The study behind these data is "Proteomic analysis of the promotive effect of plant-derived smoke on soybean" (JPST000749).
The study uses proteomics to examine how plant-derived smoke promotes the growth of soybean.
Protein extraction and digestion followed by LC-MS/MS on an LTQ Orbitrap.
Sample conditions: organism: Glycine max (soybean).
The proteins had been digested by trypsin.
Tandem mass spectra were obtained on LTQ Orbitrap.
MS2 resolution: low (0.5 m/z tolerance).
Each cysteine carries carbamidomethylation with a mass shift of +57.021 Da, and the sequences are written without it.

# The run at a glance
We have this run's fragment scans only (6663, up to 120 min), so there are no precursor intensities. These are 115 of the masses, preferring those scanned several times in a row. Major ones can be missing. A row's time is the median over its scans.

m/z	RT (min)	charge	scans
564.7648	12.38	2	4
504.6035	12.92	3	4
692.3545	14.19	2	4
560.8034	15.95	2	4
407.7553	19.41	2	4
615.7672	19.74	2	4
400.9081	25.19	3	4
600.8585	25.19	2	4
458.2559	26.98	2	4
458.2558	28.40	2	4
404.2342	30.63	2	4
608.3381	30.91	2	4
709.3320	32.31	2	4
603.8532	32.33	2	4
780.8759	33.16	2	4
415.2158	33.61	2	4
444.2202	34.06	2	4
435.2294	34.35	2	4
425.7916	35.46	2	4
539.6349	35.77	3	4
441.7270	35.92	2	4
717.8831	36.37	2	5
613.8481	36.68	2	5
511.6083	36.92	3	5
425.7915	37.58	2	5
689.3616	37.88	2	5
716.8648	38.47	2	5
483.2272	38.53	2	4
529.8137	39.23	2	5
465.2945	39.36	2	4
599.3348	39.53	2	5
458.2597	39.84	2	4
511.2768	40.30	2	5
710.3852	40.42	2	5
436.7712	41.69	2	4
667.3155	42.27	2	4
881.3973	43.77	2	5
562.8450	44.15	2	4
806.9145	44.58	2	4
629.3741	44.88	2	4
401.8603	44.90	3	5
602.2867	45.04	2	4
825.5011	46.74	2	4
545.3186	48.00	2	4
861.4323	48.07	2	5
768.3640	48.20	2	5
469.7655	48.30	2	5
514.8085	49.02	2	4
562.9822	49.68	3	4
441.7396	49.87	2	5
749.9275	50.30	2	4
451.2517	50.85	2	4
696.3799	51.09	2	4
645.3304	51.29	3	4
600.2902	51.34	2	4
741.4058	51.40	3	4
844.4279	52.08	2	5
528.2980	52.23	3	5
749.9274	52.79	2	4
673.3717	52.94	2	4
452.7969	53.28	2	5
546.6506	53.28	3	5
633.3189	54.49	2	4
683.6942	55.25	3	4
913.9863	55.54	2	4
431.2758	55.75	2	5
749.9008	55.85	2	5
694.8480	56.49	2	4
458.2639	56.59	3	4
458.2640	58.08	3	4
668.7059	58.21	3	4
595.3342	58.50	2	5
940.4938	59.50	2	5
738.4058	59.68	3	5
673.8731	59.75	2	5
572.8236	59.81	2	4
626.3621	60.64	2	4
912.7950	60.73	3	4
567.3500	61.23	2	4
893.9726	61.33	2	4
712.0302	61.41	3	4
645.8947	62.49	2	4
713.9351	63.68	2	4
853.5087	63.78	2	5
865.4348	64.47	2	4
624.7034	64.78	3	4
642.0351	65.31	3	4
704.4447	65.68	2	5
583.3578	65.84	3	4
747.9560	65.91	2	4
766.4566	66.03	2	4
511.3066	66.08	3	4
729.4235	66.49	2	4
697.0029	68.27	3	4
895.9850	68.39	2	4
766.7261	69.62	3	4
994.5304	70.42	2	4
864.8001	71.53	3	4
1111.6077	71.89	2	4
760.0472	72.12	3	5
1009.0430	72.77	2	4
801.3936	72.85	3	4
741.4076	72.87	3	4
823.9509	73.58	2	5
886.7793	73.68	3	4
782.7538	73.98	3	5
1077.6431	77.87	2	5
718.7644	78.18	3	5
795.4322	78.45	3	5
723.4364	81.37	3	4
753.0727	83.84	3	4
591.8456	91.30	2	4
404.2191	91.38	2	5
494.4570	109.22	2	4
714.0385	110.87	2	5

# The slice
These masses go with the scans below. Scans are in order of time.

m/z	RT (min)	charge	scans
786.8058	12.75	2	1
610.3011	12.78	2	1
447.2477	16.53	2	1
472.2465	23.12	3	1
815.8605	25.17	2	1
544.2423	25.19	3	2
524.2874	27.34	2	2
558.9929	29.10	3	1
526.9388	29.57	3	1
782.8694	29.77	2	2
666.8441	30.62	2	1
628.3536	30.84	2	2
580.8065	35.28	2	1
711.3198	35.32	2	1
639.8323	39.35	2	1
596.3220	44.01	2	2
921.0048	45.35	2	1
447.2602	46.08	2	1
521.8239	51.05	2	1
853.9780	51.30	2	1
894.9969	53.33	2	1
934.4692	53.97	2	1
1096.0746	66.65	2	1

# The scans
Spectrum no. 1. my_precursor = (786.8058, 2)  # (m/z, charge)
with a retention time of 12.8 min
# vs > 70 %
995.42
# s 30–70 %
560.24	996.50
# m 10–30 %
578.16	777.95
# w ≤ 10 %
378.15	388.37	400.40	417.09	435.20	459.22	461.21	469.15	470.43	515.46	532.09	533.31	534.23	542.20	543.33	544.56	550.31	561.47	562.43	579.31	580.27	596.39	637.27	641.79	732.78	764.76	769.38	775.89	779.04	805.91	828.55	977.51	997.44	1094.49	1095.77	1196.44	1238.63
Possible sequences:
1. CGCTVPCTGGSTCR, highly likely, 90%
What each peak is: y9 = 995.42; y9 isotope = 996.50; b5-H2O = 560.24; b5 = 578.16; precursor-H2O^2+ = 777.95; y10 = 1094.49; b5 isotope = 579.31; y6 = 637.27; a5 = 550.31; y5 = 580.27; b3 = 378.15; b4-H2O = 461.21

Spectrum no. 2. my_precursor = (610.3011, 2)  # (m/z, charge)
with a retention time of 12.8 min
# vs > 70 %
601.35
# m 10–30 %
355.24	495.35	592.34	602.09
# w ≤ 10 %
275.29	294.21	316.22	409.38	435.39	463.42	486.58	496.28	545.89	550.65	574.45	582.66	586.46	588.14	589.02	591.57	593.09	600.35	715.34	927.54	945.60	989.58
Possible sequences:
1. ETPNWTTDKK, highly likely, 90%
What each peak is: precursor-H2O^2+ = 601.35; y5 = 592.34; y8^2+ = 495.35; y9^2+ = 545.89; a5 = 600.35; y2 = 275.29; y8 = 989.58; b8 = 945.60

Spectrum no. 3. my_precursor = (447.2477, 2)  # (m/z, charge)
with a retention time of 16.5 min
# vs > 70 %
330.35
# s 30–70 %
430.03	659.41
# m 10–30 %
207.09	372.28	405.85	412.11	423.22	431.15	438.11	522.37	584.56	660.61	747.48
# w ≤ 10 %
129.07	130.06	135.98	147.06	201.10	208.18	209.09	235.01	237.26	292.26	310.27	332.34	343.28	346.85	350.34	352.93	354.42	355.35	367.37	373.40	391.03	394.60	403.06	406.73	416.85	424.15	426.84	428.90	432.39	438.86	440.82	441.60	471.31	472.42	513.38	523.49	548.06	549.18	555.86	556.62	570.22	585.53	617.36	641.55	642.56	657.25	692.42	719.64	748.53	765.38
Possible sequences:
1. AYHVLYK, almost certain, 99%
What each peak is: y5^2+ = 330.35; y5 = 659.41; y4 = 522.37; y6^2+ = 412.11; a2 = 207.09; b6 = 747.48; b3 = 372.28; y3 = 423.22; y2 = 310.27; b4 = 471.31; y4 isotope = 523.49; b6 isotope = 748.53; y3 isotope = 424.15; y1 = 147.06; y5-H2O = 641.55; b3 isotope = 373.40; b4 isotope = 472.42; y5-H2O isotope = 642.56

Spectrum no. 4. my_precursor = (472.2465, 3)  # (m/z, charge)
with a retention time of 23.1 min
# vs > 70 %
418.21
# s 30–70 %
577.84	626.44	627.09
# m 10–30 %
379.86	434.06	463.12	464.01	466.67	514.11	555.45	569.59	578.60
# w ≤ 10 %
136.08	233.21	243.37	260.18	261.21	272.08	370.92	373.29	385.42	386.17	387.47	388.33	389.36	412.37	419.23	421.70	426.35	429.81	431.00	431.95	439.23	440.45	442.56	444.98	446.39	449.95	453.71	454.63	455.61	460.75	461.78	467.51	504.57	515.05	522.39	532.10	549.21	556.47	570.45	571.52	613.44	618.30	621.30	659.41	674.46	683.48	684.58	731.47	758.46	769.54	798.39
Possible sequences:
1. YPQCPRPELVR, almost certain, 99%
What each peak is: y10^3+ = 418.21; y10^2+ = 626.44; y9^2+ = 577.84; precursor-H2O^3+ = 466.67; y7^2+ = 434.06; y8^2+ = 514.11; b2 = 261.21; y6^2+ = 385.42; b4 = 549.21; y3 = 387.47; y6 = 769.54; a2 = 233.21

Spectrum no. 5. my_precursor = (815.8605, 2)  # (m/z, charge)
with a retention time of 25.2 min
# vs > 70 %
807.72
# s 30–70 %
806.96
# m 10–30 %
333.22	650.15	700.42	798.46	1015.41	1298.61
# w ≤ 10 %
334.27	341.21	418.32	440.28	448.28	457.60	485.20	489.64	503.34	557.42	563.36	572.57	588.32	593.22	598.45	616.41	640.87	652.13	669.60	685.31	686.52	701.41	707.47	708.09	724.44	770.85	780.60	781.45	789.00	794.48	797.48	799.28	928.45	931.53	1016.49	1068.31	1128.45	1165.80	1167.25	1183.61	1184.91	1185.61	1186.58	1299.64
Possible sequences:
1. CGDIGISIDHDDGTR, almost certain, 99%
What each peak is: precursor-NH3^2+ = 807.72; precursor-H2O^2+ = 806.96; y12^2+ or b12^2+ = 650.15; y9 = 1015.41; b8-H2O = 798.46; y6 = 700.42; b12 or y12 = 1298.61; y3 or b3 = 333.22; y7-H2O = 797.48; b6 = 616.41; y9 isotope = 1016.49; y4 = 448.28; b11 = 1183.61; y11 = 1185.61; y13^2+ = 707.47; y6 isotope = 701.41; b8-H2O isotope = 799.28; y8 = 928.45; b7-H2O = 685.31; y11 isotope = 1186.58; b6-H2O = 598.45; b5 = 503.34

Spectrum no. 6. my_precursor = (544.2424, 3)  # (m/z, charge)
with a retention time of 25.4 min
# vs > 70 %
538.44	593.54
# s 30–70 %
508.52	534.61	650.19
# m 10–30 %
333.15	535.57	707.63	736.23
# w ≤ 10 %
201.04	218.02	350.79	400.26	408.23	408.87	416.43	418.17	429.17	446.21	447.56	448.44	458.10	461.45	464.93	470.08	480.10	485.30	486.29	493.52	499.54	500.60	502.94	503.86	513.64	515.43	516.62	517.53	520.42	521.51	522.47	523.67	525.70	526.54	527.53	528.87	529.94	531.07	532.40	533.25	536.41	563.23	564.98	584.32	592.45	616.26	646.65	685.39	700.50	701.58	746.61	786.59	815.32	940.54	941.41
Possible sequences:
1. CGDIGISIDHDDGTR, almost certain, 99%
What each peak is: precursor-H2O^3+ = 538.44; y11^2+ = 593.54; b10^2+ = 534.61; y12^2+ or b12^2+ = 650.19; y9^2+ = 508.52; y3 or b3 = 333.15; y13^2+ = 707.63; y14^2+ = 736.23; b10-H2O^2+ = 525.70; y10^2+ = 564.98; b4 = 446.21; b6 = 616.26; y8^2+ = 464.93; y5 = 563.23; b2 = 218.02; y7 = 815.32; b11^2+ = 592.45; y7^2+ = 408.23

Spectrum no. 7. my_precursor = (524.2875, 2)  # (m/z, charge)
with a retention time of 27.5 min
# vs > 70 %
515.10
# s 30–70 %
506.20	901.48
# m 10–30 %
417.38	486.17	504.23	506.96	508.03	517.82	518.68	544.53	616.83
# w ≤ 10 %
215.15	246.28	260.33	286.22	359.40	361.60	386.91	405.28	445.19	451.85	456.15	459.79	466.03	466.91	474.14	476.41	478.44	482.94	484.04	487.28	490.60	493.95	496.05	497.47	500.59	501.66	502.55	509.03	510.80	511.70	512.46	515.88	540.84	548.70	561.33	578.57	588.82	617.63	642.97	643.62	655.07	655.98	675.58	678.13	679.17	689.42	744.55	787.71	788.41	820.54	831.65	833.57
Possible sequences:
1. [Acetyl]-SSSTVGQVIK, almost certain, 99%
What each peak is: precursor-H2O^2+ = 515.10; b9 = 901.48; y5 = 544.53; b5 = 504.23; b5-H2O = 486.17; y6 = 643.62; b8 = 788.41; b4 = 405.28; y3 = 359.40; y2 = 260.33; b6 = 561.33; y7 = 744.55; b7 = 689.42; b3-H2O = 286.22

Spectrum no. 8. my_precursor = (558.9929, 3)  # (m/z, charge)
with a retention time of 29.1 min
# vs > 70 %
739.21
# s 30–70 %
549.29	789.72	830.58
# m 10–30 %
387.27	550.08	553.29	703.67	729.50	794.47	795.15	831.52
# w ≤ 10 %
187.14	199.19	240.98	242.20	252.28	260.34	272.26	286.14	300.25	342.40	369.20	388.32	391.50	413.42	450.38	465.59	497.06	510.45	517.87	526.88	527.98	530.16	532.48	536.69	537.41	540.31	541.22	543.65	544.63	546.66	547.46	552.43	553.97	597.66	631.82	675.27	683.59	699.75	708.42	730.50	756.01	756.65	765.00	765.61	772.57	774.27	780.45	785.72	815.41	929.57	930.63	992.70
Possible sequences:
1. PTAGSLRPIVHGQTLK, almost certain, 99%
What each peak is: y14^2+ = 739.21; y15^2+ = 789.72; y13^2+ = 703.67; precursor-H2O^3+ = 553.29; b15^2+ = 765.00; y2 = 260.34; b8 = 780.45; b2 = 199.19; b14^2+ = 708.42

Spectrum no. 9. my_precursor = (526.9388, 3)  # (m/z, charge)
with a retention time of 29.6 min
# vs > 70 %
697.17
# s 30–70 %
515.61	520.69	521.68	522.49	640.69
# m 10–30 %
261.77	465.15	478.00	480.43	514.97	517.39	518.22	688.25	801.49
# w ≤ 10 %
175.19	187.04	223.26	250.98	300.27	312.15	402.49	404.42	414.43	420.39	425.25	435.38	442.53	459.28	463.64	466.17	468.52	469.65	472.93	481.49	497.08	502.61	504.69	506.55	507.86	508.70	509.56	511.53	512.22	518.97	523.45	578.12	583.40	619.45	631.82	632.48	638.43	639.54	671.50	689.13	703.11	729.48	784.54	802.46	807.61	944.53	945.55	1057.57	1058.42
Possible sequences:
1. GEINTEHYLPIHR, almost certain, 99%
What each peak is: y11^2+ = 697.17; y10^2+ = 640.69; y4 = 522.49; b5 = 515.61; y11^3+ = 465.15; y4^2+ = 261.77; y11-H2O^2+ = 688.25; y9^2+ = 583.40; b8 = 944.53; y4 isotope = 523.45; b9 = 1057.57; b10^2+ = 578.12; b2 = 187.04; b9 isotope = 1058.42; y7^2+ = 468.52; b3 = 300.27; y3 = 425.25; b8^2+ = 472.93; b4 = 414.43; b12^2+ = 703.11; y1 = 175.19; b8 isotope = 945.55

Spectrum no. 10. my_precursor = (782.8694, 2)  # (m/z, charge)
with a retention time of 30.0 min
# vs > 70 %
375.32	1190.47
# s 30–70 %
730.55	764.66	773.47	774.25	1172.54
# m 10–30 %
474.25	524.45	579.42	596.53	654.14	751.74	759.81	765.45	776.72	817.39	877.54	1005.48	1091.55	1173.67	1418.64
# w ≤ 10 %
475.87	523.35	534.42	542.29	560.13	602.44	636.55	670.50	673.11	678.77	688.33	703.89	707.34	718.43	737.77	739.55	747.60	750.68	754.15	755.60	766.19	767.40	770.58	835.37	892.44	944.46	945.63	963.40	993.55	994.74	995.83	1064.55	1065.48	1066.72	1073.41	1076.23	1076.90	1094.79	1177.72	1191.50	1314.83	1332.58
Possible sequences:
1. EEETAQFGAQVPMK, almost certain, 99%
What each peak is: b11 = 1190.47; y3 = 375.32; b11-H2O = 1172.54; precursor-H2O^2+ = 773.47; y7 = 730.55; y8 = 877.54; b10 = 1091.55; y9 = 1005.48; y4 = 474.25; b7-H2O = 817.39; b11-H2O isotope = 1173.67; y12^2+ = 654.14; b13 = 1418.64; b11 isotope = 1191.50; b10-H2O = 1073.41; y5 = 602.44; b9 = 963.40; b6 = 688.33; y11 = 1177.72; b6-H2O = 670.50; b7 = 835.37; b5 = 560.13; b5-H2O = 542.29; b8 = 892.44; y13^2+ = 718.43

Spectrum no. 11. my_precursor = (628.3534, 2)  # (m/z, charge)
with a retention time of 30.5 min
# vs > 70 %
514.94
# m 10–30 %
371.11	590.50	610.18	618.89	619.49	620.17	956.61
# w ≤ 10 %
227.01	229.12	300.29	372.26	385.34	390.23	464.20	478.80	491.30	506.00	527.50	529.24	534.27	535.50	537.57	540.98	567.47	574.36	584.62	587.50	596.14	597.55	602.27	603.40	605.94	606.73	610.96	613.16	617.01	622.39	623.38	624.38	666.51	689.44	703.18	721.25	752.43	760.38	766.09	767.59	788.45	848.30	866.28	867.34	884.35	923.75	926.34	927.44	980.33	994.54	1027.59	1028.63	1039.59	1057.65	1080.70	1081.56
Possible sequences:
1. VEAPVAVVTGASR, almost certain, 99%
What each peak is: precursor-H2O^2+ = 619.49; y10 = 956.61; y6 = 590.50; y4 = 390.23; y7 = 689.44; y10^2+ = 478.80; b7 = 666.51; y11 = 1027.59; b11 = 994.54; y5 = 491.30; b6 = 567.47; y8 = 760.38; y11 isotope = 1028.63; b3 = 300.29; b2 = 229.12

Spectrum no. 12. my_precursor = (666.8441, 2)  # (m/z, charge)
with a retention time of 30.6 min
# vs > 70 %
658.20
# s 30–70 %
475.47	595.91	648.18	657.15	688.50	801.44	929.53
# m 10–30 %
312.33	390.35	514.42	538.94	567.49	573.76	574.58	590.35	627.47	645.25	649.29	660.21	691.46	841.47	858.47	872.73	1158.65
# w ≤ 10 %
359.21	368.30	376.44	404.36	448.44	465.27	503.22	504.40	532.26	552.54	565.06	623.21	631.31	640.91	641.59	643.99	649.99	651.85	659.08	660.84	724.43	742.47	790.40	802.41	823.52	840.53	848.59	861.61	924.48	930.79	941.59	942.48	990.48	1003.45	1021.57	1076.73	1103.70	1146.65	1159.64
Possible sequences:
1. AAGGFGALNVYHR, almost certain, 99%
What each peak is: precursor-H2O^2+ = 658.20; y11^2+ = 595.91; y8 = 929.53; y6 = 801.44; y3 = 475.47; y5 = 688.50; b7-H2O = 514.42; b8-H2O = 627.47; b12 = 1158.65; y7 = 872.73; b10 = 858.47; y9^2+ = 538.94; b10-NH3 = 841.47; y2 = 312.33; b8 = 645.25; y4 = 574.58; y10^2+ = 567.49; b11 = 1021.57; b10-H2O = 840.53; y12^2+ = 631.31; b9-NH3 = 742.47; b5 = 404.36; b7 = 532.26; a5 = 376.44; y6 isotope = 802.41; y9 = 1076.73; b12 isotope = 1159.64

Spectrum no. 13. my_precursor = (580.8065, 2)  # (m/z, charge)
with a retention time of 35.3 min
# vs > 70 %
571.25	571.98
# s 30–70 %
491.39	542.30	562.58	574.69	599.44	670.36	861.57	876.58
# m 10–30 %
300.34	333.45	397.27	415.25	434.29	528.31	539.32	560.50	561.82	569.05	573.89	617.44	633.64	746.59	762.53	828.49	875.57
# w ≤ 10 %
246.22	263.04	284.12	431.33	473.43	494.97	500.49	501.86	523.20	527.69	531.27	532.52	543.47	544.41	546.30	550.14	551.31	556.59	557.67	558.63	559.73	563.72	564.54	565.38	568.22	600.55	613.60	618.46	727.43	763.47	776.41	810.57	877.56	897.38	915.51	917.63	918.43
Possible sequences:
1. LWDLAAGTSAR, almost certain, 99%
What each peak is: precursor-H2O^2+ = 571.98; b5 = 599.44; y6 = 562.58; y5 = 491.39; y9 = 861.57; b6 = 670.36; y7 = 633.64; y3 = 333.45; b3-H2O = 397.27; y8 = 746.59; y4 = 434.29; b4 = 528.31; b2 = 300.34; b8 = 828.49; b3 = 415.25; b5 isotope = 600.55; b7 = 727.43; y5-H2O = 473.43; b8-H2O = 810.57; b9 = 915.51; a4 = 500.49; y6 isotope = 563.72

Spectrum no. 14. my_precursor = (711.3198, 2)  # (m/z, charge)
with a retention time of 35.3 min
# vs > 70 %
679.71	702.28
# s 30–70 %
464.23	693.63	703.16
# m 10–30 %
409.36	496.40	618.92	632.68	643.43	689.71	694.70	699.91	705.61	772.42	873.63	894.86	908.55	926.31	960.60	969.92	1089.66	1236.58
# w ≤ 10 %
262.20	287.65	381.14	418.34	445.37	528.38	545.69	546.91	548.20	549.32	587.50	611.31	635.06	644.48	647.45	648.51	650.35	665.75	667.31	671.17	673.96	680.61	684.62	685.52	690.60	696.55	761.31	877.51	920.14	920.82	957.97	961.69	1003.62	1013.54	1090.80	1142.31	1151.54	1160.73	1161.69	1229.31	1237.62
Possible sequences:
1. GQFESTEFSFSR, almost certain, 99%
What each peak is: precursor-H2O^2+ = 702.28; y5 = 643.43; y10 = 1236.58; y8 = 960.60; y4 = 496.40; y9 = 1089.66; y3 = 409.36; y7 = 873.63; b8-H2O = 908.55; y6 = 772.42; y10^2+ = 618.92; y9^2+ = 545.69; b9 = 1013.54; y8 isotope = 961.69; b10 = 1160.73; y5 isotope = 644.48; y10 isotope = 1237.62; b5 = 549.32; b6 = 650.35; b4-NH3 = 445.37; y2 = 262.20; b10 isotope = 1161.69; y9 isotope = 1090.80

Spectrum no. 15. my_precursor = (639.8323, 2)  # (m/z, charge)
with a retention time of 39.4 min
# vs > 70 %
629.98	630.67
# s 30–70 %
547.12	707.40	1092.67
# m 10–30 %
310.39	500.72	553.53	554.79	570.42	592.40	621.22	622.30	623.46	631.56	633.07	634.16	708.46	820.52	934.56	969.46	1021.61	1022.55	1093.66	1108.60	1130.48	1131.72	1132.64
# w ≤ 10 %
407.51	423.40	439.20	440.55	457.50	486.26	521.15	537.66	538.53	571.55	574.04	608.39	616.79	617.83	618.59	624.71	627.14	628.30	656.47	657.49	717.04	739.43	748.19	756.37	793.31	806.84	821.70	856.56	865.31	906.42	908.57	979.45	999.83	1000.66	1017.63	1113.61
Possible sequences:
1. GIEADGIEALYK, almost certain, 99%
What each peak is: precursor-H2O^2+ = 630.67; b10 = 969.46; y10^2+ = 554.79; y10 = 1108.60; y2 = 310.39; y8 = 908.57; y7 = 793.31; b9 = 856.56; b5 = 486.26; b7 = 656.47; y3 = 423.40; y9 = 979.45

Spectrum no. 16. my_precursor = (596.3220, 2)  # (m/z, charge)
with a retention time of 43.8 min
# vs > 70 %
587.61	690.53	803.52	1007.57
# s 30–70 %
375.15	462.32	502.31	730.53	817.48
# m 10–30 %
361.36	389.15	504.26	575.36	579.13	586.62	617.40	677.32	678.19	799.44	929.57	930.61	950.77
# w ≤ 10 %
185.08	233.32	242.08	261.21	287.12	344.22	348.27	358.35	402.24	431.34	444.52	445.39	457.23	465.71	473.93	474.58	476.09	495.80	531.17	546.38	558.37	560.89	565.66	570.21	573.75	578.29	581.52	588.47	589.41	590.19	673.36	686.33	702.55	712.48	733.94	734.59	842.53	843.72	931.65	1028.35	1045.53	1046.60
Possible sequences:
1. ALGFLDLSNNK, almost certain, 99%
What each peak is: y9 = 1007.57; precursor-H2O^2+ = 587.61; y7 = 803.52; y6 = 690.53; y4 = 462.32; b7 = 730.53; y3 = 375.15; b5 = 502.31; b8 = 817.48; y9^2+ = 504.26; y5 = 575.36; a4 = 361.36; b4 = 389.15; b6 = 617.40; b8-H2O = 799.44; b2 = 185.08; b7-H2O = 712.48; y2 = 261.21; y6-NH3 = 673.36; y10^2+ = 560.89; b10 = 1045.53; b3 = 242.08; y5-NH3 = 558.37; y7^2+ = 402.24

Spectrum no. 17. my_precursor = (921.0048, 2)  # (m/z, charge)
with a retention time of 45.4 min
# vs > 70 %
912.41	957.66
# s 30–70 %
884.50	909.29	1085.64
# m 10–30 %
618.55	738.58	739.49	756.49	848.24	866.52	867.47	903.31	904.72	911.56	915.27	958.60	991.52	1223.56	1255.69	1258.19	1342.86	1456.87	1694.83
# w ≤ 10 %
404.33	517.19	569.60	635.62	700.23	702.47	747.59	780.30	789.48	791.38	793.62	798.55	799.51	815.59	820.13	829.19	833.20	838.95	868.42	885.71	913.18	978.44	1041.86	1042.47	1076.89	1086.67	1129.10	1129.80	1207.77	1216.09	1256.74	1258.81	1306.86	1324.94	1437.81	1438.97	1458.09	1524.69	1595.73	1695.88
Possible sequences:
1. ALAENSGLQPIETLSAVK, almost certain, 99%
What each peak is: y9 = 957.66; precursor-H2O^2+ = 912.41; y10 = 1085.64; b9 = 884.50; b9-NH3 = 867.47; b17 = 1694.83; y12 = 1255.69; y6 = 618.55; b12 = 1223.56; y9 isotope = 958.60; b9-H2O = 866.52; b8-NH3 = 739.49; b8 = 756.49; y14 = 1456.87; y13 = 1342.86; y10 isotope = 1086.67; y7 = 747.59; b17 isotope = 1695.88; y15^2+ = 793.62; y4 = 404.33; y12 isotope = 1256.74; b14 = 1437.81; y16-H2O^2+ = 820.13; y16^2+ = 829.19; b9-NH3 isotope = 868.42; b13-H2O = 1306.86

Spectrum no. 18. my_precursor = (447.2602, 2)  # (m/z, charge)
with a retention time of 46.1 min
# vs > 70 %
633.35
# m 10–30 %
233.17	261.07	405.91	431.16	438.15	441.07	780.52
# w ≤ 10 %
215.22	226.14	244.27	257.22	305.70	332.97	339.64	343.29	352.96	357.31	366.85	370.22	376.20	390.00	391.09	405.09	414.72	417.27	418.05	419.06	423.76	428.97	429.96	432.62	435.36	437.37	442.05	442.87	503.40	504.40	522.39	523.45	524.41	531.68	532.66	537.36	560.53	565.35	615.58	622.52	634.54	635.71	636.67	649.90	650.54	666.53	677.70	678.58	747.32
Possible sequences:
1. LFEFLPK, almost certain, 98%
What each peak is: y5 = 633.35; b2 = 261.07; a2 = 233.17; precursor-H2O^2+ = 438.15; y6 = 780.52; y4 = 504.40; y2 = 244.27; b5 = 650.54; b4 = 537.36; y2-H2O = 226.14; y5 isotope = 634.54

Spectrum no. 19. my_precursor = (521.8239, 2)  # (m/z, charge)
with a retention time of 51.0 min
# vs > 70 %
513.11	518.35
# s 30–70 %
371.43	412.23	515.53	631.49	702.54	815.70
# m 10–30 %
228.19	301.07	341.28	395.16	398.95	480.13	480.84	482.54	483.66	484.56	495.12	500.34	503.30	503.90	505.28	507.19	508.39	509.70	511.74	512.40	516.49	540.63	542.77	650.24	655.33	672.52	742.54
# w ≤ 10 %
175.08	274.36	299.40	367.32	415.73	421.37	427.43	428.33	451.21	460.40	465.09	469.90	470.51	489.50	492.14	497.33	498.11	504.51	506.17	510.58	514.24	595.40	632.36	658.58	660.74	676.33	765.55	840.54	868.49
Possible sequences:
1. LNLALFPVR, about even, 50%
2. LNIALFPVR, about even, 50%
What each peak is, assuming the first: y4 = 518.35; precursor-H2O^2+ = 513.11; y5 = 631.49; y6 = 702.54; y3 = 371.43; b4 = 412.23; y7 = 815.70; b6 = 672.52; b3 = 341.28; b2 = 228.19; y1 = 175.08; y5 isotope = 632.36; b8 = 868.49; y2 = 274.36

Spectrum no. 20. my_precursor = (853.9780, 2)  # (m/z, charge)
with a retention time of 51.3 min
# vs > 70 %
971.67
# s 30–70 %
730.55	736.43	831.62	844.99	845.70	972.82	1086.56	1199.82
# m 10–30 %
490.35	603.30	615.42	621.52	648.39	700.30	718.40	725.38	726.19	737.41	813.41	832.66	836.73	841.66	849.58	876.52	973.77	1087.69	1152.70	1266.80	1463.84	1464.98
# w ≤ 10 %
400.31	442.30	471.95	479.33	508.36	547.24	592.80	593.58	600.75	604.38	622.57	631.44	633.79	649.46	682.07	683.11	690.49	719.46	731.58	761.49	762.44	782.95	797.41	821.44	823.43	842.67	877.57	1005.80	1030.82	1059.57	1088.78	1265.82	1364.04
Possible sequences:
1. SGISYIDIPITFRPK, almost certain, 99%
What each peak is: y8 = 971.67; y9 = 1086.56; b7 = 736.43; precursor-H2O^2+ = 844.99; y8 isotope = 972.82; y10 = 1199.82; y9 isotope = 1087.69; b7-H2O = 718.40; y5 = 648.39; b6 = 621.52; b13 = 1463.84; y12^2+ = 725.38; b7 isotope = 737.41; b13 isotope = 1464.98; b6-H2O = 603.30; b5-H2O = 490.35; b8 = 849.58; y3 = 400.31; b5 = 508.36; b10 = 1059.57; y5 isotope = 649.46; y11^2+ = 682.07; b6 isotope = 622.57; y6 = 761.49; b7-H2O isotope = 719.46; a8 = 821.44; y5-NH3 = 631.44

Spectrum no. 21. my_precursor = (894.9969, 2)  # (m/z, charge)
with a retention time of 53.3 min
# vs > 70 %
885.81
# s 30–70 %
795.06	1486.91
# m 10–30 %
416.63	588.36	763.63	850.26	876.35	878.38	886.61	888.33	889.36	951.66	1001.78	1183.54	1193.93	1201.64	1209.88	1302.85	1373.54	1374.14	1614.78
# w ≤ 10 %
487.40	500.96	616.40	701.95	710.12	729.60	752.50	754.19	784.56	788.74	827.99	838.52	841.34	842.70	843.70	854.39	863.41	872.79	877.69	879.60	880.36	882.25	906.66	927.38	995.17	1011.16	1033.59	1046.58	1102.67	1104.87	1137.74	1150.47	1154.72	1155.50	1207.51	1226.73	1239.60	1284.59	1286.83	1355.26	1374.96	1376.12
Possible sequences:
1. VTPEVIAQYTVTALQR, almost certain, 99%
What each peak is: precursor-H2O^2+ = 885.81; b14 = 1486.91; y14^2+ = 795.06; b12 = 1302.85; b11 = 1201.64; b15 = 1614.78; y5 = 588.36; b11-H2O = 1183.54; b9 = 1001.78; y8 = 951.66; y3 = 416.63; y10 = 1150.47; y7 = 788.74; y4 = 487.40; b12-H2O = 1284.59; b8 = 838.52; b10 = 1102.67

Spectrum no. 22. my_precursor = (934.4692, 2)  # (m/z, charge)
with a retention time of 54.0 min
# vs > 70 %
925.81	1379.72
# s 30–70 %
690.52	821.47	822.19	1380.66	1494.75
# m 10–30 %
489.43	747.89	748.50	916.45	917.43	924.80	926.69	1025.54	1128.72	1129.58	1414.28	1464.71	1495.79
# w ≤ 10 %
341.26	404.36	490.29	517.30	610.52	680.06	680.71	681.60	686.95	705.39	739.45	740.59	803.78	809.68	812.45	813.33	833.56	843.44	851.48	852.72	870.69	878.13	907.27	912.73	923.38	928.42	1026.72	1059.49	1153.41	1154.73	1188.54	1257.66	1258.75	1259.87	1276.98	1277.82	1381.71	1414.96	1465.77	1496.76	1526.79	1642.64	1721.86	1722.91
Possible sequences:
1. LLFDPEQTDEYIGSLK, almost certain, 99%
What each peak is: y12 = 1379.72; precursor-H2O^2+ = 925.81; y12^2+ = 690.52; y14^2+ = 821.47; y12 isotope = 1380.66; y13 = 1494.75; b4 = 489.43; b12 = 1464.71; y13 isotope = 1495.79; y9 = 1025.54; a8 = 916.45; y13^2+ = 747.89; y4 = 404.36; y7 = 809.68; b7 = 843.44; b12 isotope = 1465.77; b9 = 1059.49; y5 = 517.30; y14-H2O^2+ = 812.45; b4 isotope = 490.29; y15^2+ = 878.13; b10 = 1188.54; b15 = 1721.86; y9 isotope = 1026.72

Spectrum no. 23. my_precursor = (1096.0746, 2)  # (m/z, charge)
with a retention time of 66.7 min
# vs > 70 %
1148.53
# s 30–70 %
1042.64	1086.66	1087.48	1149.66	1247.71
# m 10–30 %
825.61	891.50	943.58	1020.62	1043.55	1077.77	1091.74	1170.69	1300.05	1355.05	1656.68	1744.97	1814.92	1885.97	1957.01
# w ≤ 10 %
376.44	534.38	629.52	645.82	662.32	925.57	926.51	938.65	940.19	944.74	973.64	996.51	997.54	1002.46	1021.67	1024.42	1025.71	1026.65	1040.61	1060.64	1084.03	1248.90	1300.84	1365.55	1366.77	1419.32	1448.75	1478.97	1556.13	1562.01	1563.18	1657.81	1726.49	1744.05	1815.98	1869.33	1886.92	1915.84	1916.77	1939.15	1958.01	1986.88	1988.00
Possible sequences:
1. VVLGFLNSLVGAESDELAAASK isolated at M+1, more likely than not, 70%
2. VVLGFLN[Deamidated]SLVGAESDELAAASK, less likely, 10%
What each peak is, assuming the first: y12 = 1148.53; precursor-H2O^2+ = 1086.66; b10 = 1042.64; y12 isotope = 1149.66; y13 = 1247.71; y10 = 1020.62; b12 = 1170.69; b9 = 943.58; b19 = 1885.97; b20 = 1957.01; y9 = 891.50; b18 = 1814.92; b17 isotope = 1744.97; b10 isotope = 1043.55; y10 isotope = 1021.67; b17 = 1744.05; b10-NH3 = 1025.71; b20 isotope = 1958.01; y20^2+ = 996.51; y13 isotope = 1248.90; b19 isotope = 1886.92; b18 isotope = 1815.98; b9-NH3 = 926.51; b9 isotope = 944.74; y19^2+ = 940.19; y10-H2O = 1002.46; b9-H2O = 925.57; b6 = 629.52; b20-H2O = 1939.15

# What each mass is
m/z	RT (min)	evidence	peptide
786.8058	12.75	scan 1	CGCTVPCTGGSTCR
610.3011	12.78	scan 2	ETPNWTTDKK
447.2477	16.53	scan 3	AYHVLYK
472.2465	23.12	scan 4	YPQCPRPELVR
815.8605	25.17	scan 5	CGDIGISIDHDDGTR
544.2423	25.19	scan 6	CGDIGISIDHDDGTR
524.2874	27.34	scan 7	[Acetyl]-SSSTVGQVIK
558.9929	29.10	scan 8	PTAGSLRPIVHGQTLK
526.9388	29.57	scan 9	GEINTEHYLPIHR
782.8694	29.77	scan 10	EEETAQFGAQVPMK
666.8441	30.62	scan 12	AAGGFGALNVYHR
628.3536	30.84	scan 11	VEAPVAVVTGASR
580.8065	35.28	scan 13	LWDLAAGTSAR
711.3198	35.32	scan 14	GQFESTEFSFSR
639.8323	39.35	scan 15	GIEADGIEALYK
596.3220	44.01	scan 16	ALGFLDLSNNK
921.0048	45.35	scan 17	ALAENSGLQPIETLSAVK
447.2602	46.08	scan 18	LFEFLPK
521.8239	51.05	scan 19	LNLALFPVR (I or L uncertain)
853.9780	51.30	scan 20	SGISYIDIPITFRPK
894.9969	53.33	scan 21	VTPEVIAQYTVTALQR
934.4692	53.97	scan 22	LLFDPEQTDEYIGSLK
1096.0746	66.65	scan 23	VVLGFLNSLVGAESDELAAASK isolated at M+1 (uncertain)